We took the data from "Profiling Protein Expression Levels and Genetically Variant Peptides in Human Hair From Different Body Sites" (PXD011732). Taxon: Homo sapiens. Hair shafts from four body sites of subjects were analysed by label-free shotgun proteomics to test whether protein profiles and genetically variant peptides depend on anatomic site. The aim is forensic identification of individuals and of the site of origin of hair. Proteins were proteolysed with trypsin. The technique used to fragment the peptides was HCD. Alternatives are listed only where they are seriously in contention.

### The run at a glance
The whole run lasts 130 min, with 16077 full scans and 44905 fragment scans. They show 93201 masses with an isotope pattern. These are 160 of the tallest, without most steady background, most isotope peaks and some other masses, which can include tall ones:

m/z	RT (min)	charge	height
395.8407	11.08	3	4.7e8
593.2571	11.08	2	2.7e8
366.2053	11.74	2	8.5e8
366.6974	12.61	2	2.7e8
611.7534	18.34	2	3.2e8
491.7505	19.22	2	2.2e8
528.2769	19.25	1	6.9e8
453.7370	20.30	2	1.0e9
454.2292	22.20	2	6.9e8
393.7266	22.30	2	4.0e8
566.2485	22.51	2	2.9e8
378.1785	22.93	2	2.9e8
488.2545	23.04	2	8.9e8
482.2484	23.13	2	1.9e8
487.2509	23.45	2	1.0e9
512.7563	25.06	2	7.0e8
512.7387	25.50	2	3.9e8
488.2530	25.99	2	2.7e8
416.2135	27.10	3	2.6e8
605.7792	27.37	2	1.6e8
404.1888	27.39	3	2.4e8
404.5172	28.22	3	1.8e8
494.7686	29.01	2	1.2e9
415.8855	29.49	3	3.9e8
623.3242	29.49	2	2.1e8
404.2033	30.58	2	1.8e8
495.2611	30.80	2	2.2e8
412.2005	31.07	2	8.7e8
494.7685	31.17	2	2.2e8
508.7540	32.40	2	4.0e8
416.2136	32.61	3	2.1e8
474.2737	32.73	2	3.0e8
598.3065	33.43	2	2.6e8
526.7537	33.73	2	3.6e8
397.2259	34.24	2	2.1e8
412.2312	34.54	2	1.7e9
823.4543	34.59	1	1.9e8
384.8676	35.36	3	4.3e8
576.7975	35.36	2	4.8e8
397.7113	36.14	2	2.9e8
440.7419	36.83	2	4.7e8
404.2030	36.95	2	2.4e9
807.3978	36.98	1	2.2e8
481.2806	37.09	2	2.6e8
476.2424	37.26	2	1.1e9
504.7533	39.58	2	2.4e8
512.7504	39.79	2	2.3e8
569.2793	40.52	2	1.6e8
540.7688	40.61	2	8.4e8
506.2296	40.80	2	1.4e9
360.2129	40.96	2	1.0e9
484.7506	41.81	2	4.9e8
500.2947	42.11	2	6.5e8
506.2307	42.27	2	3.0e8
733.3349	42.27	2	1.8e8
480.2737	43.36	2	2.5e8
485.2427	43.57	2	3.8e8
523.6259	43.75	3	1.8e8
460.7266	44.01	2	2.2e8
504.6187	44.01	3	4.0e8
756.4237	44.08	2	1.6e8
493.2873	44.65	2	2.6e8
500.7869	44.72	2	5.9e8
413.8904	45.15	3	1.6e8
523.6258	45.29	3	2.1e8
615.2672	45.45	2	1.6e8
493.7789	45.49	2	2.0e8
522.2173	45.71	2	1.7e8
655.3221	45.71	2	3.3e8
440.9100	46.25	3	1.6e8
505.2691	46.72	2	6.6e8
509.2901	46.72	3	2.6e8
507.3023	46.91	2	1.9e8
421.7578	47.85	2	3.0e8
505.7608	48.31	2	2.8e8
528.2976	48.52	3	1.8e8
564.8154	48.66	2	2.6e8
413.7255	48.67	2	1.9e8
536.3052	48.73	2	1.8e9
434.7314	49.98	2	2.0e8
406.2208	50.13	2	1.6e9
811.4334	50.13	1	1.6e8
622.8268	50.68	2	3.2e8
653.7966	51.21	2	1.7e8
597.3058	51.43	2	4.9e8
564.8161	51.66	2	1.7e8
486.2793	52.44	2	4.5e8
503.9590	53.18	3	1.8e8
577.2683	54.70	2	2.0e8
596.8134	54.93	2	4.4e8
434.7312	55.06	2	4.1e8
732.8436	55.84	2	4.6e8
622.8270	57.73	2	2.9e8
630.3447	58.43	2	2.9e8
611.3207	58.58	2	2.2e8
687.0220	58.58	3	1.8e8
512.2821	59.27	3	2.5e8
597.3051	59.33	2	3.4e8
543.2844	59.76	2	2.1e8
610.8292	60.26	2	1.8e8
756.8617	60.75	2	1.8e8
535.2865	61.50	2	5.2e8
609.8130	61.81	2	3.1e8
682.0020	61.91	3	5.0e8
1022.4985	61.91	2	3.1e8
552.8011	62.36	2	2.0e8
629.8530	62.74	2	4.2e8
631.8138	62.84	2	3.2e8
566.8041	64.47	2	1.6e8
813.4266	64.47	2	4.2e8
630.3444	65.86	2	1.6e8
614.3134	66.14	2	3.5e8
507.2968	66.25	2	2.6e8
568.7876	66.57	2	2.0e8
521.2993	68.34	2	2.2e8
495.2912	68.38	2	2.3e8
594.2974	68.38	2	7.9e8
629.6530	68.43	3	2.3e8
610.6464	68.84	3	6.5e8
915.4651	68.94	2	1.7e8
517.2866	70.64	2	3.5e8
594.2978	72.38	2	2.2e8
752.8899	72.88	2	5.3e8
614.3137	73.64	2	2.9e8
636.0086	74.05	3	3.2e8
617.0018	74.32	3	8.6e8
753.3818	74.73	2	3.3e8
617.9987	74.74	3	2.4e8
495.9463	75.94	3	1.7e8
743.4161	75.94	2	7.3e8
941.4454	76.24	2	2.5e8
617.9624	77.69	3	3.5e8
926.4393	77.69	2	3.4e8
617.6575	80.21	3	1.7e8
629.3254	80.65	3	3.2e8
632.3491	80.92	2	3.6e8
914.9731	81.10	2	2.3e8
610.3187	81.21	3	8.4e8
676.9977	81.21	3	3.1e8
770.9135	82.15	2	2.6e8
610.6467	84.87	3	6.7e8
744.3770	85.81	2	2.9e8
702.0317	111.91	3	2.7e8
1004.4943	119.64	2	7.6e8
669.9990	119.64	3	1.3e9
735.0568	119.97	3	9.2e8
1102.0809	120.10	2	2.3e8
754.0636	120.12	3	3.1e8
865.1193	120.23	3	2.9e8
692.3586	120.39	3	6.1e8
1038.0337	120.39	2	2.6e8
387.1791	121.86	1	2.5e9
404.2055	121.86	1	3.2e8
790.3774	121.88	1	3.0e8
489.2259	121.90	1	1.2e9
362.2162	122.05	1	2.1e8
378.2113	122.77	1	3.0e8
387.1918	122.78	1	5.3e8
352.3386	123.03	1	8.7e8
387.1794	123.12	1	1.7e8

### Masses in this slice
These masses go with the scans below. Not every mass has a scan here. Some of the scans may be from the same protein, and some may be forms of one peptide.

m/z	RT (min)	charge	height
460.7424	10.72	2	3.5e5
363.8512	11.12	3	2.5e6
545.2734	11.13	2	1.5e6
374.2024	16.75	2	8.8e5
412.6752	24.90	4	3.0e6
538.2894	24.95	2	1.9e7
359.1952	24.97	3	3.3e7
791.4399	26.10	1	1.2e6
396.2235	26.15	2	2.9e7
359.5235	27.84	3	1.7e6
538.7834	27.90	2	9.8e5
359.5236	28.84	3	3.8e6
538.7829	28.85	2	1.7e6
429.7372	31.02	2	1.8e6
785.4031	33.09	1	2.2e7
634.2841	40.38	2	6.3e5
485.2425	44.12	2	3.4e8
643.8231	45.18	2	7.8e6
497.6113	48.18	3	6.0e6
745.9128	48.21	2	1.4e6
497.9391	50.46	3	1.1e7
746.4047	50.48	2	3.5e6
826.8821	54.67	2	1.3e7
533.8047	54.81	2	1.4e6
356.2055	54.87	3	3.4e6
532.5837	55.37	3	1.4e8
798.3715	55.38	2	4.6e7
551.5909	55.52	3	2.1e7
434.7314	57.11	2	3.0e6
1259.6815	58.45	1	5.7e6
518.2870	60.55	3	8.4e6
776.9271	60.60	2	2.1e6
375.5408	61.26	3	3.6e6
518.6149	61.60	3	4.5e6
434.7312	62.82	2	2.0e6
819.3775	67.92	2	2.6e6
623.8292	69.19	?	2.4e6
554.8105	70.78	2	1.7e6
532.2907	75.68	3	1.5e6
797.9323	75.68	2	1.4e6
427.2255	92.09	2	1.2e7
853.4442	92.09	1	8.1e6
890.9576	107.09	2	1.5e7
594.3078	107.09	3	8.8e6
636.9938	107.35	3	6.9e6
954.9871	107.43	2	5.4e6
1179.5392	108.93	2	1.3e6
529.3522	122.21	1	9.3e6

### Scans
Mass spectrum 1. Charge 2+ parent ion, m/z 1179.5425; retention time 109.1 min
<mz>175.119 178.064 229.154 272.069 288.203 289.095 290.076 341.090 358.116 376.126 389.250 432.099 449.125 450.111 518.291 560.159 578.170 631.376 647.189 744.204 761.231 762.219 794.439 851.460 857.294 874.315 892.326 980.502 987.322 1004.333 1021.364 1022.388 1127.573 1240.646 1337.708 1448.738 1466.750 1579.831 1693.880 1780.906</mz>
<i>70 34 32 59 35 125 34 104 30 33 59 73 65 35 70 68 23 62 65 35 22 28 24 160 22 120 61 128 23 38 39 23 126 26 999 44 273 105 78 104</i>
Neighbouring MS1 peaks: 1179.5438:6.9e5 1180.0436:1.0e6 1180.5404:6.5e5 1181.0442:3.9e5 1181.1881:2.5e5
Peptide: EC[Carbamidomethyl]C[Carbamidomethyl]QSNLEPLFEGYIETLR [favoured, 80%]; or another sequence or form [outside chance, 20%]
Peak assignments: 175.119 -> y1+, 288.203 -> y2+, 389.250 -> y3+, 518.291 -> y4+, 631.376 -> y5+, 794.439 -> y6+, 851.460 -> y7+, 980.502 -> y8+, 1127.573 -> y9+, 1240.646 -> y10+, 1337.708 -> y11+, 1466.750 -> y12+, 1579.831 -> y13+, 1693.880 -> y14+, 1780.906 -> y15+, 450.111 -> b3+, 578.170 -> b4+, 892.326 -> b7+, 1021.364 -> b8+, 1448.738 -> y12-H2O+, 272.069 -> b2-H2O+, 432.099 -> b3-H2O+, 560.159 -> b4-H2O+, 647.189 -> b5-H2O+, 761.231 -> b6-H2O+, 762.219 -> b6-NH3+, 874.315 -> b7-H2O+, 1004.333 -> b8-NH3+, 289.095 -> C[Carbamidomethyl]Q internal, 358.116 -> C[Carbamidomethyl]QS-H2O internal, 376.126 -> C[Carbamidomethyl]QS internal, 449.125 -> C[Carbamidomethyl]C[Carbamidomethyl]Q internal

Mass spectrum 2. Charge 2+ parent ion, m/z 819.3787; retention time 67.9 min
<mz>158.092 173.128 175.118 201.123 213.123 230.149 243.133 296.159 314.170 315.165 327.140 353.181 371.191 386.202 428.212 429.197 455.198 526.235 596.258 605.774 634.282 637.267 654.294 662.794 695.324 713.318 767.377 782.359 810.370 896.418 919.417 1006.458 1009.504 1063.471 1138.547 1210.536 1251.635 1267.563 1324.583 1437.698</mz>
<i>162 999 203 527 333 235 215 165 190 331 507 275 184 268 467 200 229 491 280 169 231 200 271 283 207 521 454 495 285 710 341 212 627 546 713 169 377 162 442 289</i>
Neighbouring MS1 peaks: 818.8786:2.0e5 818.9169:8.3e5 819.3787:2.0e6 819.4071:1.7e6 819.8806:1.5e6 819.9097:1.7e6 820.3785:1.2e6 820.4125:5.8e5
Peptide: [Acetyl]-GLTGGFGSHSVC[Carbamidomethyl]GGFR [probable, 90%]
Peak assignments: 175.118 -> y1+, 596.258 -> y5+, 695.324 -> y6+, 782.359 -> y7+, 919.417 -> y8+, 1006.458 -> y9+, 1063.471 -> y10+, 1210.536 -> y11+, 605.774 -> y11++, 1267.563 -> y12+, 634.282 -> y12++, 1324.583 -> y13+, 662.794 -> y13++, 713.318 -> y14++, 213.123 -> b2+, 314.170 -> b3+, 371.191 -> b4+, 428.212 -> b5+, 158.092 -> y1-NH3+, 296.159 -> b3-H2O+, 353.181 -> b4-H2O+, 810.370 -> p-H2O++

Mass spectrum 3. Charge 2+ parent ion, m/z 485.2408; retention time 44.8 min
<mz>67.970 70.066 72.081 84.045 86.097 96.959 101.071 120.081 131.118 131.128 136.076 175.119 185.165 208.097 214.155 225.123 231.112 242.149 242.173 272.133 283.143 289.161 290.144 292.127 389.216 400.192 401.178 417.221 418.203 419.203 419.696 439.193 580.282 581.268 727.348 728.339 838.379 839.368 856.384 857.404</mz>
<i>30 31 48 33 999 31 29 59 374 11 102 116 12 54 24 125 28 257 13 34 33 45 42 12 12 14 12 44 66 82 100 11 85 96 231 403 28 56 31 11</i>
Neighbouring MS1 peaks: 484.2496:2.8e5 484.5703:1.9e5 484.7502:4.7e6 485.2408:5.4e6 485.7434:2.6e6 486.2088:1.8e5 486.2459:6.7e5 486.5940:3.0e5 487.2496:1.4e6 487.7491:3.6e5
Peptide: LQFYQ[Deamidated]NR [favoured, 75%]; or LQFYQN[Deamidated]R [outside chance, 20%]
The site of the modification is ambiguous.
Peak assignments for the first candidate: 175.119 -> y1+, 289.161 -> y2+, 418.203 -> y3+, 581.268 -> y4+, 728.339 -> y5+, 856.384 -> y6+, 242.149 -> b2+, 389.216 -> b3+, 272.133 -> y2-NH3+, 400.192 -> y3-H2O+, 401.178 -> y3-NH3+, 839.368 -> y6-NH3+, 225.123 -> b2-NH3+, 214.155 -> a2+, 439.193 -> QFY internal, 84.045 -> Q-NH3 immonium, 86.097 -> L/I immonium, 101.071 -> Q immonium, 120.081 -> F immonium, 136.076 -> Y immonium

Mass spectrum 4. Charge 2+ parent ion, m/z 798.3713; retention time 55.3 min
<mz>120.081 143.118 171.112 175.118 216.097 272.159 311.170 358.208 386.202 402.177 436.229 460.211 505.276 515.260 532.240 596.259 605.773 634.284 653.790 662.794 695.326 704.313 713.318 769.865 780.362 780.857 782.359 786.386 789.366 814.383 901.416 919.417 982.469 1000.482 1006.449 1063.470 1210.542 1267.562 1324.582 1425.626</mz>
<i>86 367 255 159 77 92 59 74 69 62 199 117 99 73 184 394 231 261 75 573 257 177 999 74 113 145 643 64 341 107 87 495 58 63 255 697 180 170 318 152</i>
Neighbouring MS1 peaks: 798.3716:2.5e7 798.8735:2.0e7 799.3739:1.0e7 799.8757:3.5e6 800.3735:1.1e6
Relative to scan 2, the neutral mass is about 42.01 Da lighter. Shared peaks include scan 2's y10+, y11+, y11++, y12+, y12++, y13+, y13++ and y14++. Shifted by that mass: scan 2's b2+ to 171.112, b3+ to 272.159, b5+ to 386.202.
Peptide: GLTGGFGSHSVC[Carbamidomethyl]GGFR [secure, 99%]
Peak assignments: 175.118 -> y1+, 436.229 -> y4+, 596.259 -> y5+, 695.326 -> y6+, 782.359 -> y7+, 919.417 -> y8+, 460.211 -> y8++, 1006.449 -> y9+, 1063.470 -> y10+, 532.240 -> y10++, 1210.542 -> y11+, 605.773 -> y11++, 1267.562 -> y12+, 634.284 -> y12++, 1324.582 -> y13+, 662.794 -> y13++, 1425.626 -> y14+, 713.318 -> y14++, 769.865 -> y15++, 171.112 -> b2+, 272.159 -> b3+, 386.202 -> b5+, 814.383 -> b9+, 901.416 -> b10+, 1000.482 -> b11+, 653.790 -> y13-H2O++, 704.313 -> y14-H2O++, 311.170 -> b4-H2O+, 515.260 -> b6-H2O+, 982.469 -> b11-H2O+, 143.118 -> a2+, 358.208 -> a5+, 786.386 -> a9+, 789.366 -> p-H2O++, 216.097 -> TGG internal, 120.081 -> F immonium

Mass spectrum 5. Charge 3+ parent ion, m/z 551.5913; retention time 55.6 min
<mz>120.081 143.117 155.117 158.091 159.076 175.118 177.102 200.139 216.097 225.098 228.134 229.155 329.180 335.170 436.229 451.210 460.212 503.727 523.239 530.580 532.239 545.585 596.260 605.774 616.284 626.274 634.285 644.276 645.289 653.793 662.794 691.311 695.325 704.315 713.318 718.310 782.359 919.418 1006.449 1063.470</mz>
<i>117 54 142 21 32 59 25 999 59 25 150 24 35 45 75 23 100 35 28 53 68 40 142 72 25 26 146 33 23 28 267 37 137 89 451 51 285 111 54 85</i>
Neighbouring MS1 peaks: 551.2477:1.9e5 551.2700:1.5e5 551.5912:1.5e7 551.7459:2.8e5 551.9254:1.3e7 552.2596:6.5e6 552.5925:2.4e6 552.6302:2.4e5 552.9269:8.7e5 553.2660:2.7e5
Peptide: unidentified

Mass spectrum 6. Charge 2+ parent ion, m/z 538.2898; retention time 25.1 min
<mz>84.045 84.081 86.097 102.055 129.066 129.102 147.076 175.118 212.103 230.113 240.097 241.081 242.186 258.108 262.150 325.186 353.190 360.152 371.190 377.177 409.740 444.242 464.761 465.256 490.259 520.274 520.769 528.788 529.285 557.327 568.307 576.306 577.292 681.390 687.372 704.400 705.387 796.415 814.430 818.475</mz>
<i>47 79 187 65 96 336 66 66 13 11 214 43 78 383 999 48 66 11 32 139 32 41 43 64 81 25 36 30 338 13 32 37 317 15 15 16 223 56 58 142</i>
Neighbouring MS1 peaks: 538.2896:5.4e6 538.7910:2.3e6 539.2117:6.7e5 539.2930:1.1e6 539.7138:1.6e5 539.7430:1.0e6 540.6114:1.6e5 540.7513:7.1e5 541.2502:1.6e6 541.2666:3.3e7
Peptide: EQIKSLN[Deamidated]SR [secure, 99%]
Peak assignments: 175.118 -> y1+, 262.150 -> y2+, 377.177 -> y3+, 490.259 -> y4+, 577.292 -> y5+, 705.387 -> y6+, 818.475 -> y7+, 409.740 -> y7++, 258.108 -> b2+, 371.190 -> b3+, 814.430 -> b7+, 360.152 -> y3-NH3+, 687.372 -> y6-H2O+, 464.761 -> y8-H2O++, 465.256 -> y8-NH3++, 240.097 -> b2-H2O+, 241.081 -> b2-NH3+, 568.307 -> b5-H2O+, 681.390 -> b6-H2O+, 796.415 -> b7-H2O+, 102.055 -> a1+, 230.113 -> a2+, 529.285 -> p-H2O++, 242.186 -> IK internal, 444.242 -> KSLN[Deamidated] internal, 84.045 -> E-H2O immonium, 84.081 -> K-NH3 immonium, 86.097 -> L/I immonium

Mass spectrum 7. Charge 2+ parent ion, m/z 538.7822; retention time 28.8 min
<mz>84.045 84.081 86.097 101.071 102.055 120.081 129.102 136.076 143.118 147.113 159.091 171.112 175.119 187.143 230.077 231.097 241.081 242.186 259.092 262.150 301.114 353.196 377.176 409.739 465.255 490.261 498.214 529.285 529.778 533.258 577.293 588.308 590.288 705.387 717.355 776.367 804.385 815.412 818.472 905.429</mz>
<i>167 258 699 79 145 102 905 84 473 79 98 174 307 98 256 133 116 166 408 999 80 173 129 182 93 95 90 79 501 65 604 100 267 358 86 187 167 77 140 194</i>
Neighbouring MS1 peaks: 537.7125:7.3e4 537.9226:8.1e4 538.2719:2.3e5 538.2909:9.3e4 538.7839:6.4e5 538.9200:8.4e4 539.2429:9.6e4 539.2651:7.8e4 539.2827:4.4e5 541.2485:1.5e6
Against scan 6, this peptide measures about 0.98 Da heavier. The peaks in common include that scan's y1+, y2+, y3+, y4+, y5+, y6+, y7+ and y7++. Moved by the same mass: that scan's b2+ to 259.092, b7+ to 815.412.
Peptide: EQ[Deamidated]IKSLN[Deamidated]SR [secure, 98%]
Peak assignments: 175.119 -> y1+, 262.150 -> y2+, 377.176 -> y3+, 490.261 -> y4+, 577.293 -> y5+, 705.387 -> y6+, 353.196 -> y6++, 818.472 -> y7+, 409.739 -> y7++, 259.092 -> b2+, 815.412 -> b7+, 465.255 -> y8-H2O++, 241.081 -> b2-H2O+, 102.055 -> a1+, 231.097 -> a2+, 529.778 -> p-H2O++, 242.186 -> IK internal, 84.045 -> E-H2O immonium, 84.081 -> K-NH3 immonium, 86.097 -> L/I immonium

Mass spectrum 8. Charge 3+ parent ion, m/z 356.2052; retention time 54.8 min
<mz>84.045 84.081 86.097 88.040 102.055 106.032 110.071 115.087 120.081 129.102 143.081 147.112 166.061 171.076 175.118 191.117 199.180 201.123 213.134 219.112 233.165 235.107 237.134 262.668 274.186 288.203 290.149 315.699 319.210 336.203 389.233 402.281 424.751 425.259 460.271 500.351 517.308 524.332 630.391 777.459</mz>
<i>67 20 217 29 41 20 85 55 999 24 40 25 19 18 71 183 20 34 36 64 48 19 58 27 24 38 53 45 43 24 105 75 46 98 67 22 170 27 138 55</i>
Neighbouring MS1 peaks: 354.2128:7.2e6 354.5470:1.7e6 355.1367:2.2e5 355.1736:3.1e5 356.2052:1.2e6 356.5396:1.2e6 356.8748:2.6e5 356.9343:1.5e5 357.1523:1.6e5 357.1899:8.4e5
Peptide: FAAFIDKVR [secure, 99%]
Peak assignments: 175.118 -> y1+, 274.186 -> y2+, 402.281 -> y3+, 517.308 -> y4+, 630.391 -> y5+, 315.699 -> y5++, 777.459 -> y6+, 389.233 -> y6++, 424.751 -> y7++, 460.271 -> y8++, 219.112 -> b2+, 290.149 -> b3+, 191.117 -> a2+, 115.087 -> AA-CO internal, 143.081 -> AA internal, 84.081 -> K-NH3 immonium, 86.097 -> L/I immonium, 88.040 -> D immonium, 120.081 -> F immonium

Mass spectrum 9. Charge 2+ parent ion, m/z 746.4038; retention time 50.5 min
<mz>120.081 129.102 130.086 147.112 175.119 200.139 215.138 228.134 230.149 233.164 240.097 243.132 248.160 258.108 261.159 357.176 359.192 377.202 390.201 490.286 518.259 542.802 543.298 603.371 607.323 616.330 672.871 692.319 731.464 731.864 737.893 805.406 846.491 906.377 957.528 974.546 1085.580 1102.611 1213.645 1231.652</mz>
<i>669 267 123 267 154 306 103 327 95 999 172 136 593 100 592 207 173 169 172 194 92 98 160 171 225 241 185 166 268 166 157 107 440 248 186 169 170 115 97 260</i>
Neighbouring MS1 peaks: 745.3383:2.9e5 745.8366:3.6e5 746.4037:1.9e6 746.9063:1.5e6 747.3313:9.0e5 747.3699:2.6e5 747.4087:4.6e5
Peptide: FLEQQN[Deamidated]KLLETK [secure, 99%]
Peak assignments: 147.112 -> y1+, 248.160 -> y2+, 377.202 -> y3+, 490.286 -> y4+, 603.371 -> y5+, 731.464 -> y6+, 846.491 -> y7+, 974.546 -> y8+, 1102.611 -> y9+, 1231.652 -> y10+, 616.330 -> y10++, 672.871 -> y11++, 261.159 -> b2+, 390.201 -> b3+, 518.259 -> b4+, 129.102 -> y1-H2O+, 130.086 -> y1-NH3+, 230.149 -> y2-H2O+, 359.192 -> y3-H2O+, 957.528 -> y8-NH3+, 1085.580 -> y9-NH3+, 542.802 -> y9-H2O++, 543.298 -> y9-NH3++, 1213.645 -> y10-H2O+, 607.323 -> y10-H2O++, 233.164 -> a2+, 737.893 -> p-NH3++, 215.138 -> LE-CO internal, 240.097 -> EQ-H2O internal, 243.132 -> LE internal, 258.108 -> EQ internal, 120.081 -> F immonium

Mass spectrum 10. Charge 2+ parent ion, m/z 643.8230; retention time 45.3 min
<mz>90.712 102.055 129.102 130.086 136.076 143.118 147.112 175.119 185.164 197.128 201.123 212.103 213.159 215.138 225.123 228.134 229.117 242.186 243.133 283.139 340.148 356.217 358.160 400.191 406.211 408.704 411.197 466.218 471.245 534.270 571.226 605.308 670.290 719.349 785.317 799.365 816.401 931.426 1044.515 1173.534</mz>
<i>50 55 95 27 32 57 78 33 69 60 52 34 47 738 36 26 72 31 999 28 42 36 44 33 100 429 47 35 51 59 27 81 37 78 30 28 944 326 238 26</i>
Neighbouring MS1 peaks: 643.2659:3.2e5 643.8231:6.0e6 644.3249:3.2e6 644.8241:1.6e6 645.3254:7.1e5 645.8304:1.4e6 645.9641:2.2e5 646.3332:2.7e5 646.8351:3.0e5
Peptide: LEIDPNAQC[Carbamidomethyl]VK [secure, 99%]
Peak assignments: 147.112 -> y1+, 406.211 -> y3+, 534.270 -> y4+, 605.308 -> y5+, 719.349 -> y6+, 816.401 -> y7+, 408.704 -> y7++, 931.426 -> y8+, 466.218 -> y8++, 1044.515 -> y9+, 243.133 -> b2+, 356.217 -> b3+, 471.245 -> b4+, 129.102 -> y1-H2O+, 130.086 -> y1-NH3+, 400.191 -> y7-NH3++, 225.123 -> b2-H2O+, 215.138 -> a2+, 201.123 -> ID-CO internal, 212.103 -> PN internal, 229.117 -> ID internal, 283.139 -> PNA internal, 340.148 -> EID-H2O internal, 358.160 -> EID internal, 411.197 -> PNAQ internal, 571.226 -> PNAQC[Carbamidomethyl] internal, 102.055 -> E immonium

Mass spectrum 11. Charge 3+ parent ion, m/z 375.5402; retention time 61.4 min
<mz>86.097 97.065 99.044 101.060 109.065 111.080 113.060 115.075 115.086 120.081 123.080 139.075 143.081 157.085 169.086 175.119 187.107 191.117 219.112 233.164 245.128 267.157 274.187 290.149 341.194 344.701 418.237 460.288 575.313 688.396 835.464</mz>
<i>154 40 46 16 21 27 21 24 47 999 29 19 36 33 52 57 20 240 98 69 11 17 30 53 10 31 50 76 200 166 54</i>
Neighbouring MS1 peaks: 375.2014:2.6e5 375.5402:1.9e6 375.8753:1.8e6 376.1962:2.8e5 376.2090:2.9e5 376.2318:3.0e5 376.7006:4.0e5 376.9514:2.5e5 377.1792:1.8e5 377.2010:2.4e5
Relative to scan 8, the neutral mass is about 58.01 Da heavier. The peaks in common include scan 8's b2+, b3+, y1+ and y2+. Moved by the same mass, divided by the ion's charge: that scan's y3+ to 460.288, y4+ to 575.313, y5+ to 688.396, y5++ to 344.701, y6+ to 835.464.
Peptide: FAAFIDK[Carboxymethyl]VR [favoured, 75%]; or another sequence or form [outside chance, 25%]
Peak assignments: 175.119 -> y1+, 274.187 -> y2+, 460.288 -> y3+, 575.313 -> y4+, 688.396 -> y5+, 344.701 -> y5++, 835.464 -> y6+, 418.237 -> y6++, 219.112 -> b2+, 290.149 -> b3+, 191.117 -> a2+, 115.086 -> AA-CO internal, 143.081 -> AA internal, 86.097 -> L/I immonium, 120.081 -> F immonium

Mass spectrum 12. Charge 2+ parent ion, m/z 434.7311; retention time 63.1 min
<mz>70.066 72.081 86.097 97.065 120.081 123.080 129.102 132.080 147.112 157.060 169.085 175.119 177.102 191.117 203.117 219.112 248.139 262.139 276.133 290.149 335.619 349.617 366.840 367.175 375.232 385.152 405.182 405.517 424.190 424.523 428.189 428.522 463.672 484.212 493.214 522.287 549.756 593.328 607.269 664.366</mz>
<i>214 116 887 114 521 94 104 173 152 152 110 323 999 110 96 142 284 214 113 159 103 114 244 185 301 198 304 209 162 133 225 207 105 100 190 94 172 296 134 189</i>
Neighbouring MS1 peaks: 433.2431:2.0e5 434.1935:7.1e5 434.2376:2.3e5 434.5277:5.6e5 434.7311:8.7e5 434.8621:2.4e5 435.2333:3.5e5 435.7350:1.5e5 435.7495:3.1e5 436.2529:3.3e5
Peptide: [Carbamidomethyl]-FAAFIDK [probable, 85%]; or another sequence or form [outside chance, 15%]
Peak assignments: 147.112 -> y1+, 262.139 -> y2+, 522.287 -> y4+, 593.328 -> y5+, 664.366 -> y6+, 276.133 -> b2+, 129.102 -> y1-H2O+, 177.102 -> a1+, 248.139 -> a2+, 191.117 -> AF-CO internal, 219.112 -> AF internal, 290.149 -> AAF internal, 86.097 -> L/I immonium, 120.081 -> F immonium

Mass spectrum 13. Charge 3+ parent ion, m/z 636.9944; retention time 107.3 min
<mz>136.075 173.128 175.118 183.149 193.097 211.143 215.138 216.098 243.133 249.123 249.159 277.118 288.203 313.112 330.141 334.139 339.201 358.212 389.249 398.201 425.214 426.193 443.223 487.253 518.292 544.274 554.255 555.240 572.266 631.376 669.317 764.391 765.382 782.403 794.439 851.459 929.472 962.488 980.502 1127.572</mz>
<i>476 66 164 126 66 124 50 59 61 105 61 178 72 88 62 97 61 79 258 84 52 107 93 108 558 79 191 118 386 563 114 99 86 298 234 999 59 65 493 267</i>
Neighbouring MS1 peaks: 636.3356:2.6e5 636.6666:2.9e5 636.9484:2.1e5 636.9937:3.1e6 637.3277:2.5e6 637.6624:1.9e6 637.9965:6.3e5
Peptide: QSNLEPLFEGYIETLR [secure, 99%]
Peak assignments: 175.118 -> y1+, 288.203 -> y2+, 389.249 -> y3+, 518.292 -> y4+, 631.376 -> y5+, 794.439 -> y6+, 851.459 -> y7+, 980.502 -> y8+, 1127.572 -> y9+, 216.098 -> b2+, 330.141 -> b3+, 443.223 -> b4+, 572.266 -> b5+, 669.317 -> b6+, 782.403 -> b7+, 929.472 -> b8+, 962.488 -> y8-H2O+, 313.112 -> b3-NH3+, 425.214 -> b4-H2O+, 426.193 -> b4-NH3+, 554.255 -> b5-H2O+, 555.240 -> b5-NH3+, 764.391 -> b7-H2O+, 765.382 -> b7-NH3+, 544.274 -> a5+, 183.149 -> PL-CO internal, 211.143 -> PL internal, 215.138 -> TL internal, 243.133 -> LE internal, 249.123 -> FE-CO internal, 277.118 -> FE internal, 334.139 -> FEG internal, 358.212 -> PLF internal, 487.253 -> EPLF internal, 136.075 -> Y immonium

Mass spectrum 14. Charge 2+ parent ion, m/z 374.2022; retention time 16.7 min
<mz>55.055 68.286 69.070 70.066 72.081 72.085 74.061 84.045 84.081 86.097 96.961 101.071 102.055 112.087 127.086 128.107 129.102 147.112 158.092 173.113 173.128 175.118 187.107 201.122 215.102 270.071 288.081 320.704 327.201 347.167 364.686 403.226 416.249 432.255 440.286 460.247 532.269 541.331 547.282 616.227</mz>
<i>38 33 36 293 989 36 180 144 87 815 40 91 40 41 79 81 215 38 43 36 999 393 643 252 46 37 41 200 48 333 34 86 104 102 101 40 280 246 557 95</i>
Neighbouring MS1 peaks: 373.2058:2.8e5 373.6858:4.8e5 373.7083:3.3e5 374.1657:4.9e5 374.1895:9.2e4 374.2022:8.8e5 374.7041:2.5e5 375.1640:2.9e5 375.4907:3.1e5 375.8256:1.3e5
Peptide: SLDSGIR [outside chance, 30%]; or SLDGLSR [outside chance, 20%]; or VTSLDGR [outside chance, 5%]; or another sequence or form [uncertain, 45%]
More than one sequence is compatible with the scan.
Peak assignments for the first candidate: 175.118 -> y1+, 432.255 -> y4+, 547.282 -> y5+, 201.122 -> b2+, 158.092 -> y1-NH3+, 173.128 -> a2+, 86.097 -> L/I immonium, 112.087 -> R-NH3 immonium

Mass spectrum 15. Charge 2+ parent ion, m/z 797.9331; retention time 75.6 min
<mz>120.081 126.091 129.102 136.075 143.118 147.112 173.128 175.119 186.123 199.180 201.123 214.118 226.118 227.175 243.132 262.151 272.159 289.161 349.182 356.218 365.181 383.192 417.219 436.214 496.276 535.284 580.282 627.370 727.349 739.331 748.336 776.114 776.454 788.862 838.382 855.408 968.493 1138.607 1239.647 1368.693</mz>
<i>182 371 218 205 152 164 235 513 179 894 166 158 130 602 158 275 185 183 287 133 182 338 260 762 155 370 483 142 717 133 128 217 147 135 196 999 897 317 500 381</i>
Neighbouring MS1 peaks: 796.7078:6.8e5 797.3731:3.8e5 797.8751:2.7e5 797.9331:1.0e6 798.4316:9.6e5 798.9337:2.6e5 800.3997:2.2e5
Peptide: LLETK[Acetyl]LQFYQNR [probable, 90%]
Peak assignments: 175.119 -> y1+, 289.161 -> y2+, 417.219 -> y3+, 580.282 -> y4+, 727.349 -> y5+, 855.408 -> y6+, 968.493 -> y7+, 1138.607 -> y8+, 1239.647 -> y9+, 1368.693 -> y10+, 227.175 -> b2+, 356.218 -> b3+, 627.370 -> b5+, 838.382 -> y6-NH3+, 199.180 -> a2+, 243.132 -> LE internal, 272.159 -> TK[Acetyl] internal, 120.081 -> F immonium, 126.091 -> K(ac)-NH3 immonium, 136.075 -> Y immonium, 143.118 -> K(ac) immonium

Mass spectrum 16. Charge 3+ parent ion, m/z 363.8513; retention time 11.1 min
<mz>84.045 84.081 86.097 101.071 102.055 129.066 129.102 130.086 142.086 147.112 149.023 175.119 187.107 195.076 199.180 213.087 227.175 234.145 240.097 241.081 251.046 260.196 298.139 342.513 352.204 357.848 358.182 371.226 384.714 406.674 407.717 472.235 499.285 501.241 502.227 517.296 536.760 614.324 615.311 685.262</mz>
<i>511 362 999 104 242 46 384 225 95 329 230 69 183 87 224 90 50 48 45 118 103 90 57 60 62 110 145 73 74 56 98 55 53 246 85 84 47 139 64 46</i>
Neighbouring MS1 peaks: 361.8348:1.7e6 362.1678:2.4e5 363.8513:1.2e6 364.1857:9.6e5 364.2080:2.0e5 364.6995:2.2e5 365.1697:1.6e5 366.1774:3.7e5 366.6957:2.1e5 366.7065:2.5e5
Peptide: QEEK[Carboxymethyl]EQIK [favoured, 75%]; or another sequence or form [outside chance, 25%]
Peak assignments: 147.112 -> y1+, 260.196 -> y2+, 517.296 -> y4+, 352.204 -> y5++, 129.102 -> y1-H2O+, 130.086 -> y1-NH3+, 371.226 -> y3-NH3+, 499.285 -> y4-H2O+, 407.717 -> y6-H2O++, 472.235 -> y7-H2O++, 240.097 -> b2-H2O+, 241.081 -> b2-NH3+, 685.262 -> b5-NH3+, 406.674 -> b6-H2O++, 101.071 -> a1+, 357.848 -> p-H2O+++, 358.182 -> p-NH3+++, 84.045 -> E-H2O immonium, 84.081 -> K-NH3 immonium, 86.097 -> L/I immonium, 102.055 -> E immonium

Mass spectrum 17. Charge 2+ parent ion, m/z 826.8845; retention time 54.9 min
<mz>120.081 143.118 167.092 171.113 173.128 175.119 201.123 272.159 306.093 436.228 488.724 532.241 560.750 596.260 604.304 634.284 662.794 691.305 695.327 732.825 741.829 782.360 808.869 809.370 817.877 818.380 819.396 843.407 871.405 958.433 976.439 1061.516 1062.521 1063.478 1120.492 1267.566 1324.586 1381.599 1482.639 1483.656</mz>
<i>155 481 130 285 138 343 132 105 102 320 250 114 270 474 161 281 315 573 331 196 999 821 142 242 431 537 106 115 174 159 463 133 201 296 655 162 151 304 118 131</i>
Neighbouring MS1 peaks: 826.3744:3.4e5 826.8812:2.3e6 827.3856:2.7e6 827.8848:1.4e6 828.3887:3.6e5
Against scan 4, the neutral mass is about 57.03 Da heavier. Shared peaks include scan 4's b2+, b3+, y1+, y4+, y5+, y6+ and y7+. Shifted by that mass, divided by the ion's charge: that scan's b9+ to 871.405, b10+ to 958.433, y8+ to 976.439, y8++ to 488.724, y9+ to 1063.478.
Peptide: GLTGGFGSH[Carbamidomethyl]SVC[Carbamidomethyl]GGFR [probable, 90%]
Peak assignments: 175.119 -> y1+, 436.228 -> y4+, 596.260 -> y5+, 695.327 -> y6+, 782.360 -> y7+, 976.439 -> y8+, 488.724 -> y8++, 1063.478 -> y9+, 532.241 -> y9++, 1120.492 -> y10+, 560.750 -> y10++, 1267.566 -> y11+, 634.284 -> y11++, 1324.586 -> y12+, 662.794 -> y12++, 1381.599 -> y13+, 691.305 -> y13++, 1482.639 -> y14+, 741.829 -> y14++, 171.113 -> b2+, 272.159 -> b3+, 871.405 -> b9+, 958.433 -> b10+, 732.825 -> y14-H2O++, 143.118 -> a2+, 843.407 -> a9+, 817.877 -> p-H2O++, 120.081 -> F immonium, 818.380 -> p-H2O++ isotope

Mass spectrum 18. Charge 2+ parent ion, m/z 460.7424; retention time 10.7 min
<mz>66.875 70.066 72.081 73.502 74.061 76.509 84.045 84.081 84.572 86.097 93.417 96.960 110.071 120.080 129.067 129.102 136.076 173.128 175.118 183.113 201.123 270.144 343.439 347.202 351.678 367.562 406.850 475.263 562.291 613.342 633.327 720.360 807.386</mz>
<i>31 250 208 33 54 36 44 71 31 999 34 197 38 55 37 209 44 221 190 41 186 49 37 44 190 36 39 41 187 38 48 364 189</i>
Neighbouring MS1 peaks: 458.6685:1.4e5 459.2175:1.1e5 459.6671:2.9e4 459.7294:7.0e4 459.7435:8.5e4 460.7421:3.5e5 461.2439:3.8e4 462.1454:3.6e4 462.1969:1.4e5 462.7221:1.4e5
Peptide: LSSASQATR [secure, 99%]
Peak assignments: 175.118 -> y1+, 347.202 -> y3+, 475.263 -> y4+, 562.291 -> y5+, 633.327 -> y6+, 720.360 -> y7+, 807.386 -> y8+, 201.123 -> b2+, 351.678 -> y7-H2O++, 183.113 -> b2-H2O+, 270.144 -> b3-H2O+, 173.128 -> a2+, 74.061 -> T immonium, 84.045 -> Q-NH3 immonium, 86.097 -> L/I immonium

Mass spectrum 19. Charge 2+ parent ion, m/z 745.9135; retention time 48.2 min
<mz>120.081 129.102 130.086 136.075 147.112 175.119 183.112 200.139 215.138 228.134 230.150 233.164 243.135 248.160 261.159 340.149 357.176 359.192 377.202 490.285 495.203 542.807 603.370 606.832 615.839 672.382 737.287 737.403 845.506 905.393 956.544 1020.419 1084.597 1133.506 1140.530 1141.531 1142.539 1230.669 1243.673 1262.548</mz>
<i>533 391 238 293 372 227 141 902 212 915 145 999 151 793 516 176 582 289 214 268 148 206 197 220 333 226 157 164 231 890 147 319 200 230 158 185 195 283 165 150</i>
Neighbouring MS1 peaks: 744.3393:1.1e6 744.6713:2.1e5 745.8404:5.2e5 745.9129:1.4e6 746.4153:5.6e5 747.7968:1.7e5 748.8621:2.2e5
Against scan 9, this peptide measures about 0.98 Da lighter. The peaks in common include scan 9's b2+, y1+, y2+, y3+, y4+ and y5+. Moved by the same mass, divided by the ion's charge: scan 9's y7+ to 845.506, y10+ to 1230.669, y10++ to 615.839, y11++ to 672.382.
Peptide: FLEQQNKLLETK [secure, 99%]
Peak assignments: 147.112 -> y1+, 248.160 -> y2+, 377.202 -> y3+, 490.285 -> y4+, 603.370 -> y5+, 845.506 -> y7+, 1230.669 -> y10+, 615.839 -> y10++, 672.382 -> y11++, 261.159 -> b2+, 1243.673 -> b10+, 129.102 -> y1-H2O+, 130.086 -> y1-NH3+, 230.150 -> y2-H2O+, 359.192 -> y3-H2O+, 956.544 -> y8-NH3+, 1084.597 -> y9-NH3+, 542.807 -> y9-NH3++, 606.832 -> y10-H2O++, 233.164 -> a2+, 737.403 -> p-NH3++, 215.138 -> LE-CO internal, 243.135 -> LE internal, 120.081 -> F immonium

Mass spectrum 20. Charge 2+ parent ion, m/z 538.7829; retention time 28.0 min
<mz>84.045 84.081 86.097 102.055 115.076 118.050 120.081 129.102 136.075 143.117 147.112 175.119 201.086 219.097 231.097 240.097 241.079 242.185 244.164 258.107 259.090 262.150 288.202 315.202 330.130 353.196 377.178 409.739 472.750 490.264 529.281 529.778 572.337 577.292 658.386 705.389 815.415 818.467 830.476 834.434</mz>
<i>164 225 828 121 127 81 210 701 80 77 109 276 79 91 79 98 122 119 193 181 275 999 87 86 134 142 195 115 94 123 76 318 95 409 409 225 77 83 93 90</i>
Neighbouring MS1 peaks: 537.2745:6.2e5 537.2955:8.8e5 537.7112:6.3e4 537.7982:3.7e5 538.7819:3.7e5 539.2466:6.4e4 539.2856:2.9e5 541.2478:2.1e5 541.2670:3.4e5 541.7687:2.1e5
Same precursor as scan 7. Recurring here: scan 7's y2+, y3+, y4+, y5+, y6+, y6++, y7+ and y7++.
Peptide: EQ[Deamidated]IKSLN[Deamidated]SR [secure, 98%]
Peak assignments: 175.119 -> y1+, 262.150 -> y2+, 377.178 -> y3+, 490.264 -> y4+, 577.292 -> y5+, 705.389 -> y6+, 353.196 -> y6++, 818.467 -> y7+, 409.739 -> y7++, 259.090 -> b2+, 815.415 -> b7+, 241.079 -> b2-H2O+, 102.055 -> a1+, 231.097 -> a2+, 529.778 -> p-H2O++, 242.185 -> IK internal, 84.045 -> E-H2O immonium, 84.081 -> K-NH3 immonium, 86.097 -> L/I immonium

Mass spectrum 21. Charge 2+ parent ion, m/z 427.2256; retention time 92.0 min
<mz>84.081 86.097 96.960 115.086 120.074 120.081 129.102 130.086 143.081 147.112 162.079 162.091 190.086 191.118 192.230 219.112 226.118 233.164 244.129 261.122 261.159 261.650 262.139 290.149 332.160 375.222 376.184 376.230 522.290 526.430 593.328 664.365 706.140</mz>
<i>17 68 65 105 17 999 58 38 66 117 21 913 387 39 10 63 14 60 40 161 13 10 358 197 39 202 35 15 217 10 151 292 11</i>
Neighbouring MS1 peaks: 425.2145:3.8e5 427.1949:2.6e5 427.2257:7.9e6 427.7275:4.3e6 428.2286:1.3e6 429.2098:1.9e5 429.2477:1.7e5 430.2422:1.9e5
Compared with scan 12, this peptide measures about 15.01 Da lighter. The peaks in common include that scan's y1+, y2+, y4+, y5+ and y6+. Moved by the same mass: that scan's b2+ to 261.122.
Peptide: [Acetyl]-FAAFIDK [probable, 90%]
Peak assignments: 147.112 -> y1+, 262.139 -> y2+, 375.222 -> y3+, 522.290 -> y4+, 261.650 -> y4++, 593.328 -> y5+, 664.365 -> y6+, 190.086 -> b1+, 261.122 -> b2+, 332.160 -> b3+, 129.102 -> y1-H2O+, 130.086 -> y1-NH3+, 244.129 -> y2-H2O+, 162.091 -> a1+, 115.086 -> AA-CO internal, 143.081 -> AA internal, 191.118 -> AF-CO internal, 219.112 -> AF internal, 233.164 -> FI-CO internal, 261.159 -> FI internal, 290.149 -> AAF internal, 376.184 -> FID internal, 84.081 -> K-NH3 immonium, 86.097 -> L/I immonium, 120.081 -> F immonium

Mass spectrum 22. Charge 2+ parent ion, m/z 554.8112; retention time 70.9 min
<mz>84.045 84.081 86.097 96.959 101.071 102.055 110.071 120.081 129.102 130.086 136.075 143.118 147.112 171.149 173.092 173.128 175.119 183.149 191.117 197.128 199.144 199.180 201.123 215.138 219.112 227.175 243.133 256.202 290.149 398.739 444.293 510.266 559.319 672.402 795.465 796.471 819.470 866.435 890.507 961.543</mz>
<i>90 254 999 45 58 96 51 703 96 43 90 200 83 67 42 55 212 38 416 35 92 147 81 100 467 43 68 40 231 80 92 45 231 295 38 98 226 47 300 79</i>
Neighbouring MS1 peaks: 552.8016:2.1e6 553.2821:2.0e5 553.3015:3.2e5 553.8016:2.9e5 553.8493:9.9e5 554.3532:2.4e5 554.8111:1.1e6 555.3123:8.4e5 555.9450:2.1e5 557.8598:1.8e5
Relative to scan 8, the neutral mass is about 42.01 Da heavier. Shared peaks include that scan's b2+, b3+ and y1+. Moved by the same mass: scan 8's y3+ to 444.293, y4+ to 559.319, y5+ to 672.402, y6+ to 819.470.
Peptide: FAAFIDK[Acetyl]VR [probable, 90%]
Peak assignments: 175.119 -> y1+, 444.293 -> y3+, 559.319 -> y4+, 672.402 -> y5+, 819.470 -> y6+, 890.507 -> y7+, 961.543 -> y8+, 219.112 -> b2+, 290.149 -> b3+, 191.117 -> a2+, 86.097 -> L/I immonium, 120.081 -> F immonium, 143.118 -> K(ac) immonium

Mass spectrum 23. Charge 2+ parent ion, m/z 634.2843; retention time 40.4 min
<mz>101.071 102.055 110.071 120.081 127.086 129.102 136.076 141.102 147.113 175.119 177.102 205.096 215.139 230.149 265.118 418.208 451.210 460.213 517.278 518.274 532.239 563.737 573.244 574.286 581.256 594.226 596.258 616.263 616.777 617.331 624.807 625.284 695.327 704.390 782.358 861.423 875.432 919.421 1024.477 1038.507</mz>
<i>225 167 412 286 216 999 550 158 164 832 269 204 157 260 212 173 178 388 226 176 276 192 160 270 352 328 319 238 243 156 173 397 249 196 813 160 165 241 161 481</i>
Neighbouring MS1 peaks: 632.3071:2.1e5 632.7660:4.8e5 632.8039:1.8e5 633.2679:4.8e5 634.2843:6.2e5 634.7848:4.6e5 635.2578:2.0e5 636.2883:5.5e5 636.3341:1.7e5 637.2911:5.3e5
Relative to scan 4, the neutral mass is about 328.17 Da lighter. The peaks in common include that scan's y1+, y5+, y6+, y7+, y8+, y8++ and y10++. Shifted by that mass: that scan's b10+ to 573.244 (b6+ here).
Peptide: GFGSHSVC[Carbamidomethyl]GGFR [secure, 99%]
Peak assignments: 175.119 -> y1+, 596.258 -> y5+, 695.327 -> y6+, 782.358 -> y7+, 919.421 -> y8+, 460.213 -> y8++, 532.239 -> y10++, 205.096 -> b2+, 573.244 -> b6+, 451.210 -> y8-H2O++, 177.102 -> a2+, 625.284 -> p-H2O++, 110.071 -> H immonium, 120.081 -> F immonium

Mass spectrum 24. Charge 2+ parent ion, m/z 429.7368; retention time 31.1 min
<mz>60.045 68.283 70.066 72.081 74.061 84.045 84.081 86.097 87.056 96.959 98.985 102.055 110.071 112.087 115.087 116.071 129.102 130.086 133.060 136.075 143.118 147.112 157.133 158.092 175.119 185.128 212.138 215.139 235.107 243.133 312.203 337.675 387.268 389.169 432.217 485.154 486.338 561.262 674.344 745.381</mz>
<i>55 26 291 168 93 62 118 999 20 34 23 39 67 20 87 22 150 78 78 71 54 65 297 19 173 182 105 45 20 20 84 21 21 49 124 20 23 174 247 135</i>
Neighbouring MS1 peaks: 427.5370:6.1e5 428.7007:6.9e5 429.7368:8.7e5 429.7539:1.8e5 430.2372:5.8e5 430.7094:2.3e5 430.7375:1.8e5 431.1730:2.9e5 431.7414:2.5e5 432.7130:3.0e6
Peptide: LALEQER [secure, 98%]
Peak assignments: 175.119 -> y1+, 432.217 -> y3+, 561.262 -> y4+, 674.344 -> y5+, 337.675 -> y5++, 745.381 -> y6+, 185.128 -> b2+, 158.092 -> y1-NH3+, 157.133 -> a2+, 215.139 -> LE-CO internal, 243.133 -> LE internal, 84.045 -> E-H2O immonium, 86.097 -> L/I immonium, 102.055 -> E immonium, 112.087 -> R-NH3 immonium

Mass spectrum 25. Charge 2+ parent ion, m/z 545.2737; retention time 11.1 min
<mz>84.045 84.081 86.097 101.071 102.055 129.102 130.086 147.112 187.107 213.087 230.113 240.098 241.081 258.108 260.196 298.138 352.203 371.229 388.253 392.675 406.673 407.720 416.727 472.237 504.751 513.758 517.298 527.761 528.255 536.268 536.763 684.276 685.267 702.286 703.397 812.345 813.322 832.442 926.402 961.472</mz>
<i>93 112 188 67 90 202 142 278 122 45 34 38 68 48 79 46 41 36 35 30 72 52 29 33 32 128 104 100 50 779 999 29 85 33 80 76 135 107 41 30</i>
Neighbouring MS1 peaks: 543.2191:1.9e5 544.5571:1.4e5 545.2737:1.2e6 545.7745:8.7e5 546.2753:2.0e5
Peptide: QEEK[Carboxymethyl]EQIK [favoured, 75%]; or another sequence or form [outside chance, 25%]
Peak assignments: 147.112 -> y1+, 260.196 -> y2+, 388.253 -> y3+, 517.298 -> y4+, 703.397 -> y5+, 352.203 -> y5++, 832.442 -> y6+, 416.727 -> y6++, 258.108 -> b2+, 702.286 -> b5+, 129.102 -> y1-H2O+, 130.086 -> y1-NH3+, 371.229 -> y3-NH3+, 407.720 -> y6-H2O++, 472.237 -> y7-H2O++, 240.098 -> b2-H2O+, 241.081 -> b2-NH3+, 684.276 -> b5-H2O+, 685.267 -> b5-NH3+, 812.345 -> b6-H2O+, 813.322 -> b6-NH3+, 406.673 -> b6-H2O++, 926.402 -> b7-NH3+, 101.071 -> a1+, 230.113 -> a2+, 536.268 -> p-H2O++, 536.763 -> p-NH3++, 84.045 -> E-H2O immonium, 84.081 -> K-NH3 immonium, 86.097 -> L/I immonium, 102.055 -> E immonium

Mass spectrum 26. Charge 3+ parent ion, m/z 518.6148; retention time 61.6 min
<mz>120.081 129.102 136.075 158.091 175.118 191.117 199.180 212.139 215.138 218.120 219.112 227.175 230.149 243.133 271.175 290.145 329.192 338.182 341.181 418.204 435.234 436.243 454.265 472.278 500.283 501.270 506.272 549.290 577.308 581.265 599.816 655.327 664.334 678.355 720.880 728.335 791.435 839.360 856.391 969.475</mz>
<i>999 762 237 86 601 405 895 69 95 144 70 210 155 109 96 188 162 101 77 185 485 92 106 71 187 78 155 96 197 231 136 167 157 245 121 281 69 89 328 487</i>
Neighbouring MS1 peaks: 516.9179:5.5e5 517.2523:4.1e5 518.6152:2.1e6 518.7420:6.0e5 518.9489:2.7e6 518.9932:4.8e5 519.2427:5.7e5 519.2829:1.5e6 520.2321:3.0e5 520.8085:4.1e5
Peptide: LLETKLQFYQN[Deamidated]R [secure, 98%]
Peak assignments: 175.118 -> y1+, 290.145 -> y2+, 418.204 -> y3+, 581.265 -> y4+, 728.335 -> y5+, 856.391 -> y6+, 969.475 -> y7+, 549.290 -> y8++, 599.816 -> y9++, 664.334 -> y10++, 720.880 -> y11++, 227.175 -> b2+, 158.091 -> y1-NH3+, 839.360 -> y6-NH3+, 655.327 -> y10-H2O++, 199.180 -> a2+, 212.139 -> TK-H2O internal, 215.138 -> LE-CO internal, 230.149 -> TK internal, 243.133 -> LE internal, 472.278 -> LETK internal, 120.081 -> F immonium, 136.075 -> Y immonium

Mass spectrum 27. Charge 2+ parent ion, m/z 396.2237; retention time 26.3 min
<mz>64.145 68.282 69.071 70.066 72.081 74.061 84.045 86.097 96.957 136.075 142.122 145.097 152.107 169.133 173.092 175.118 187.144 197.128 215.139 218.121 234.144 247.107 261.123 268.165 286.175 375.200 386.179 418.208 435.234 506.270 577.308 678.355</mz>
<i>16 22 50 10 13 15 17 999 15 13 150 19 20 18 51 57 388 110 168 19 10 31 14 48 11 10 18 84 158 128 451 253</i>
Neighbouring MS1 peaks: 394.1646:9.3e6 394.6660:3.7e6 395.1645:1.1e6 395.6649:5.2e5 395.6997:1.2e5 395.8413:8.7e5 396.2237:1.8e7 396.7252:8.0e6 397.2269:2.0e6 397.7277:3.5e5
Peptide: ITAAPYR [secure, 99%]
Peak assignments: 175.118 -> y1+, 435.234 -> y3+, 506.270 -> y4+, 577.308 -> y5+, 678.355 -> y6+, 215.139 -> b2+, 286.175 -> b3+, 418.208 -> y3-NH3+, 197.128 -> b2-H2O+, 268.165 -> b3-H2O+, 187.144 -> a2+, 145.097 -> TA-CO internal, 173.092 -> TA internal, 261.123 -> PY internal, 70.066 -> P immonium, 74.061 -> T immonium, 86.097 -> L/I immonium, 136.075 -> Y immonium

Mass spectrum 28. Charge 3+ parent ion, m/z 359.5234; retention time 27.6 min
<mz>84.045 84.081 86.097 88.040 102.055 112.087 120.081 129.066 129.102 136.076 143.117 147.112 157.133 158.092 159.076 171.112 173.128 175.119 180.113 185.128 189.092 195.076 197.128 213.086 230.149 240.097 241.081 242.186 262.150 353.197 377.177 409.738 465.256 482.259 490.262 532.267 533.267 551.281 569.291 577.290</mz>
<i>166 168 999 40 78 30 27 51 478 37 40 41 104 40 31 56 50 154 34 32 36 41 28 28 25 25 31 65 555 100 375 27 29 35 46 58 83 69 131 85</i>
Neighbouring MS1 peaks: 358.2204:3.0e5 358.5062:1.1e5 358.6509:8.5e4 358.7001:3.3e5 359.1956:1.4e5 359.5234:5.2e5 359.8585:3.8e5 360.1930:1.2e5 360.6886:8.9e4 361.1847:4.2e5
Same neutral mass as scan 7, in a different charge state. The peaks in common include scan 7's y1+, y2+, y3+, y4+, y5+, y6++ and y7++.
Peptide: EQ[Deamidated]IKSLN[Deamidated]SR [probable, 95%]
Peak assignments: 175.119 -> y1+, 262.150 -> y2+, 377.177 -> y3+, 189.092 -> y3++, 490.262 -> y4+, 577.290 -> y5+, 353.197 -> y6++, 409.738 -> y7++, 158.092 -> y1-NH3+, 465.256 -> y8-H2O++, 241.081 -> b2-H2O+, 482.259 -> b4-H2O+, 569.291 -> b5-H2O+, 102.055 -> a1+, 242.186 -> IK internal, 84.045 -> E-H2O immonium, 84.081 -> K-NH3 immonium, 86.097 -> L/I immonium, 112.087 -> R-NH3 immonium

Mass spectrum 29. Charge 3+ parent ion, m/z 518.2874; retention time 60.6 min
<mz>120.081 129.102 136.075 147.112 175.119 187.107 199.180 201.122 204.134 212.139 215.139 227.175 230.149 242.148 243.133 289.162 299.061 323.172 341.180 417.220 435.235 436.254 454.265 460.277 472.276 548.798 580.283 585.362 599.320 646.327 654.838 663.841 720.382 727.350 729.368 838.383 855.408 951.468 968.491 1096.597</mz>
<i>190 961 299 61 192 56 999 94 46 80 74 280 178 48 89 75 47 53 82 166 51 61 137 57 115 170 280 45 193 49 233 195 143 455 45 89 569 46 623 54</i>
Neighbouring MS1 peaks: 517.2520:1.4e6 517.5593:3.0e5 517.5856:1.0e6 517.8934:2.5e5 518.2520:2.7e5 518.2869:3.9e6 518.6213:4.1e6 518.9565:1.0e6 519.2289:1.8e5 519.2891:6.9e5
Compared with scan 26, the neutral mass is about 0.98 Da lighter. Recurring here: scan 26's b2+ and y1+. Shifted by that mass: scan 26's y2+ to 289.162, y3+ to 417.220, y4+ to 580.283, y5+ to 727.350, y6+ to 855.408.
Peptide: LLETKLQFYQNR [secure, 99%]
Peak assignments: 175.119 -> y1+, 289.162 -> y2+, 417.220 -> y3+, 580.283 -> y4+, 727.350 -> y5+, 855.408 -> y6+, 968.491 -> y7+, 1096.597 -> y8+, 548.798 -> y8++, 599.320 -> y9++, 663.841 -> y10++, 720.382 -> y11++, 227.175 -> b2+, 585.362 -> b5+, 838.383 -> y6-NH3+, 951.468 -> y7-NH3+, 654.838 -> y10-H2O++, 199.180 -> a2+, 212.139 -> TK-H2O internal, 215.139 -> LE-CO internal, 230.149 -> TK internal, 242.148 -> LQ internal, 243.133 -> LE internal, 472.276 -> LETK internal, 120.081 -> F immonium, 136.075 -> Y immonium

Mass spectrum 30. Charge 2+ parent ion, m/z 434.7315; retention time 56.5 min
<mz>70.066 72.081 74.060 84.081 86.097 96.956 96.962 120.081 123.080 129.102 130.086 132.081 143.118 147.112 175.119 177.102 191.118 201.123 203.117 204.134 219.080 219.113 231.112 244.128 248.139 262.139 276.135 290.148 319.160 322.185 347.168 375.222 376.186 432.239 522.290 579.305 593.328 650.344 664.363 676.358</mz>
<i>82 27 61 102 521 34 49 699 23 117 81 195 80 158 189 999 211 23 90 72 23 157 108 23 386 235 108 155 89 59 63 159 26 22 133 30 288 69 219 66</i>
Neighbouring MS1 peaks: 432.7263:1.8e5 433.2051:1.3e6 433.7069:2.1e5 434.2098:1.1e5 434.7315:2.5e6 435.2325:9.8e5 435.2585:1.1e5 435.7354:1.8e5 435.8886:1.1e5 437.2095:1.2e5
The same precursor as scan 12, but 7 min earlier. Shared peaks include that scan's b2+, y1+, y2+, y4+, y5+ and y6+.
Peptide: [Carbamidomethyl]-FAAFIDK [favoured, 75%]; or another sequence or form [outside chance, 25%]
Peak assignments: 147.112 -> y1+, 262.139 -> y2+, 375.222 -> y3+, 522.290 -> y4+, 593.328 -> y5+, 664.363 -> y6+, 276.135 -> b2+, 347.168 -> b3+, 129.102 -> y1-H2O+, 130.086 -> y1-NH3+, 244.128 -> y2-H2O+, 177.102 -> a1+, 248.139 -> a2+, 191.118 -> AF-CO internal, 219.113 -> AF internal, 290.148 -> AAF internal, 376.186 -> FID internal, 84.081 -> K-NH3 immonium, 86.097 -> L/I immonium, 120.081 -> F immonium

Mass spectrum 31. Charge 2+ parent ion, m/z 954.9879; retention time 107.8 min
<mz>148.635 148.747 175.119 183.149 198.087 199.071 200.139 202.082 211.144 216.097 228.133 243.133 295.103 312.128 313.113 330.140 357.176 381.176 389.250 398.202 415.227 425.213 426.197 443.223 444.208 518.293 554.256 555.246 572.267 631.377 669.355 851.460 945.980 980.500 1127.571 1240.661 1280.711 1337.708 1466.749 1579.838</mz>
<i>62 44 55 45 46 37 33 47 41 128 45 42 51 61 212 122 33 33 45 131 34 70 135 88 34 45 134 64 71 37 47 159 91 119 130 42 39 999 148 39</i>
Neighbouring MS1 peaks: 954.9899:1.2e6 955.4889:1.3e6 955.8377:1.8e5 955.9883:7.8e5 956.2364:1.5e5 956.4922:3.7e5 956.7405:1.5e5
Same neutral mass as scan 13, in a different charge state and at about the same time. Shared peaks include scan 13's b5+, y1+, y3+, y4+, y5+, y7+, y8+ and y9+.
Peptide: QSNLEPLFEGYIETLR [secure, 99%]
Peak assignments: 175.119 -> y1+, 389.250 -> y3+, 518.293 -> y4+, 631.377 -> y5+, 851.460 -> y7+, 980.500 -> y8+, 1127.571 -> y9+, 1240.661 -> y10+, 1337.708 -> y11+, 669.355 -> y11++, 1466.749 -> y12+, 1579.838 -> y13+, 216.097 -> b2+, 330.140 -> b3+, 443.223 -> b4+, 572.267 -> b5+, 198.087 -> b2-H2O+, 199.071 -> b2-NH3+, 312.128 -> b3-H2O+, 313.113 -> b3-NH3+, 425.213 -> b4-H2O+, 426.197 -> b4-NH3+, 554.256 -> b5-H2O+, 415.227 -> a4+, 945.980 -> p-H2O++, 183.149 -> PL-CO internal, 200.139 -> NL-CO internal, 202.082 -> SN internal, 211.144 -> PL internal, 228.133 -> NL internal, 243.133 -> LE internal, 357.176 -> NLE internal, 444.208 -> SNLE internal

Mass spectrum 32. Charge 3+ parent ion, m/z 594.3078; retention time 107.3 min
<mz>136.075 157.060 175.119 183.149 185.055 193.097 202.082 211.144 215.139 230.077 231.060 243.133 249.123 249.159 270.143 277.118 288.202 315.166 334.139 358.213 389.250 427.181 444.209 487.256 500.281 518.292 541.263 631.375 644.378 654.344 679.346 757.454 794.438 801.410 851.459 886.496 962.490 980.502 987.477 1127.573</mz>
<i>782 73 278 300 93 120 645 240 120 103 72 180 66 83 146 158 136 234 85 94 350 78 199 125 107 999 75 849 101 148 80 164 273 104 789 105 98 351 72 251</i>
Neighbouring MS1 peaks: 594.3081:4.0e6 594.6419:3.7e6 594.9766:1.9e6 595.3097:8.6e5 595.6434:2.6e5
Relative to scan 31, this peptide measures about 128.06 Da lighter. The peaks in common include scan 31's y1+, y3+, y4+, y5+, y7+, y8+ and y9+. Shifted by that mass: that scan's b3+ to 202.082 (b2+ here), b4+ to 315.166 (b3+ here), b5+ to 444.209 (b4+ here).
Peptide: SNLEPLFEGYIETLR [secure, 99%]
Peak assignments: 175.119 -> y1+, 288.202 -> y2+, 389.250 -> y3+, 518.292 -> y4+, 631.375 -> y5+, 794.438 -> y6+, 851.459 -> y7+, 980.502 -> y8+, 1127.573 -> y9+, 202.082 -> b2+, 315.166 -> b3+, 444.209 -> b4+, 541.263 -> b5+, 654.344 -> b6+, 801.410 -> b7+, 987.477 -> b9+, 500.281 -> y4-H2O+, 962.490 -> y8-H2O+, 185.055 -> b2-NH3+, 427.181 -> b4-NH3+, 183.149 -> PL-CO internal, 211.144 -> PL internal, 215.139 -> TL internal, 243.133 -> LE internal, 249.123 -> FE-CO internal, 277.118 -> FE internal, 334.139 -> FEG internal, 358.213 -> PLF internal, 487.256 -> EPLF internal, 136.075 -> Y immonium

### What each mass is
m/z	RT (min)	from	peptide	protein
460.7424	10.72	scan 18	LSSASQATR	PKP3
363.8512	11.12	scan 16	QEEK[Carboxymethyl]EQIK (uncertain)	KRT86 (or a close relative), if the peptide is right
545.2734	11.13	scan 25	QEEK[Carboxymethyl]EQIK (uncertain)	KRT86 (or a close relative), if the peptide is right
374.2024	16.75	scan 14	SLDSGIR (only a guess)	-
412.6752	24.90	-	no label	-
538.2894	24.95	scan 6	EQIKSLN[Deamidated]SR	KRT86 (or a close relative)
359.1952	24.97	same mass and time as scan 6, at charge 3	EQIKSLN[Deamidated]SR	KRT86 (or a close relative)
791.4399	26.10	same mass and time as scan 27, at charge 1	ITAAPYR	KRT86 (or a close relative)
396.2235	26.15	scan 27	ITAAPYR	KRT86 (or a close relative)
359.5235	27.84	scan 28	EQ[Deamidated]IKSLN[Deamidated]SR	KRT86 (or a close relative)
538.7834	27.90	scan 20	EQ[Deamidated]IKSLN[Deamidated]SR	KRT86 (or a close relative)
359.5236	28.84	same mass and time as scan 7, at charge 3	EQ[Deamidated]IKSLN[Deamidated]SR	KRT86 (or a close relative)
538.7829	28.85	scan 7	EQ[Deamidated]IKSLN[Deamidated]SR	KRT86 (or a close relative)
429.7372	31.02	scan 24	LALEQER	PKP3
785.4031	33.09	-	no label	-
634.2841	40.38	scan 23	GFGSHSVC[Carbamidomethyl]GGFR	KRT86 (or a close relative)
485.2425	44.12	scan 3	LQFYQ[Deamidated]NR (site uncertain)	KRT86 (or a close relative)
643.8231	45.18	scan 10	LEIDPNAQC[Carbamidomethyl]VK	KRT86 (or a close relative)
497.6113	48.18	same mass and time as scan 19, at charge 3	FLEQQNKLLETK	KRT86 (or a close relative)
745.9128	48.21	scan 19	FLEQQNKLLETK	KRT86 (or a close relative)
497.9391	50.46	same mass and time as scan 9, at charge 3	FLEQQN[Deamidated]KLLETK	KRT86 (or a close relative)
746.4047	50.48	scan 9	FLEQQN[Deamidated]KLLETK	KRT86 (or a close relative)
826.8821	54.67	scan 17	GLTGGFGSH[Carbamidomethyl]SVC[Carbamidomethyl]GGFR	KRT86 (or a close relative)
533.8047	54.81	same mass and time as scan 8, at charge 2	FAAFIDKVR	KRT86 (or a close relative)
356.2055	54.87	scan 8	FAAFIDKVR	KRT86 (or a close relative)
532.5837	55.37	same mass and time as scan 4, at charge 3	GLTGGFGSHSVC[Carbamidomethyl]GGFR	KRT86 (or a close relative)
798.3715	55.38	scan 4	GLTGGFGSHSVC[Carbamidomethyl]GGFR	KRT86 (or a close relative)
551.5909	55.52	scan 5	no label	-
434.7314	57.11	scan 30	[Carbamidomethyl]-FAAFIDK (uncertain)	KRT86 (or a close relative), if the peptide is right
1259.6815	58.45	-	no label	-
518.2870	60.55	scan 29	LLETKLQFYQNR	KRT86 (or a close relative)
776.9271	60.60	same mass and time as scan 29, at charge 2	LLETKLQFYQNR	KRT86 (or a close relative)
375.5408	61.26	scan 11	FAAFIDK[Carboxymethyl]VR (uncertain)	KRT86 (or a close relative), if the peptide is right
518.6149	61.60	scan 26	LLETKLQFYQN[Deamidated]R	KRT86 (or a close relative)
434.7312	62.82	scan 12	[Carbamidomethyl]-FAAFIDK	KRT86 (or a close relative)
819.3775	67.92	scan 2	[Acetyl]-GLTGGFGSHSVC[Carbamidomethyl]GGFR	KRT86 (or a close relative)
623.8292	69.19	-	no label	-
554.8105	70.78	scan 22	FAAFIDK[Acetyl]VR	KRT86 (or a close relative)
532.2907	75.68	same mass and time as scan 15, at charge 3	LLETK[Acetyl]LQFYQNR	KRT86 (or a close relative)
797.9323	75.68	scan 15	LLETK[Acetyl]LQFYQNR	KRT86 (or a close relative)
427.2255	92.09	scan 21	[Acetyl]-FAAFIDK	KRT86 (or a close relative)
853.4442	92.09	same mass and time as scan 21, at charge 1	[Acetyl]-FAAFIDK	KRT86 (or a close relative)
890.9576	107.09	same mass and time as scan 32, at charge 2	SNLEPLFEGYIETLR	KRT86 (or a close relative)
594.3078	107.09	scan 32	SNLEPLFEGYIETLR	KRT86 (or a close relative)
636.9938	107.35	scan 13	QSNLEPLFEGYIETLR	KRT86 (or a close relative)
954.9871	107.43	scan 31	QSNLEPLFEGYIETLR	KRT86 (or a close relative)
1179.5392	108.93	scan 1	EC[Carbamidomethyl]C[Carbamidomethyl]QSNLEPLFEGYIETLR (uncertain)	KRT86 (or a close relative), if the peptide is right
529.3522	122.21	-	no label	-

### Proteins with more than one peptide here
- Scans 2, 3, 4, 6, 7, 8, 9, 10, 12, 13, 15, 17, 19, 20, 21, 22, 23, 26, 27, 28, 29, 31 and 32: 12 peptides of Keratin, type II cuticular Hb6 (KRT86, O43790). These scans cover residues 27-33, 40-55, 93-103, 108-144 and 148-163 of its 486 residues. Each could also come from a close relative. Scans 1, 11, 16, 25 and 30 may belong here too.
- Scans 18 and 24: 2 peptides of Plakophilin-3 (PKP3, Q9Y446). These scans cover residues 485-493 and 649-655 of its 797 residues.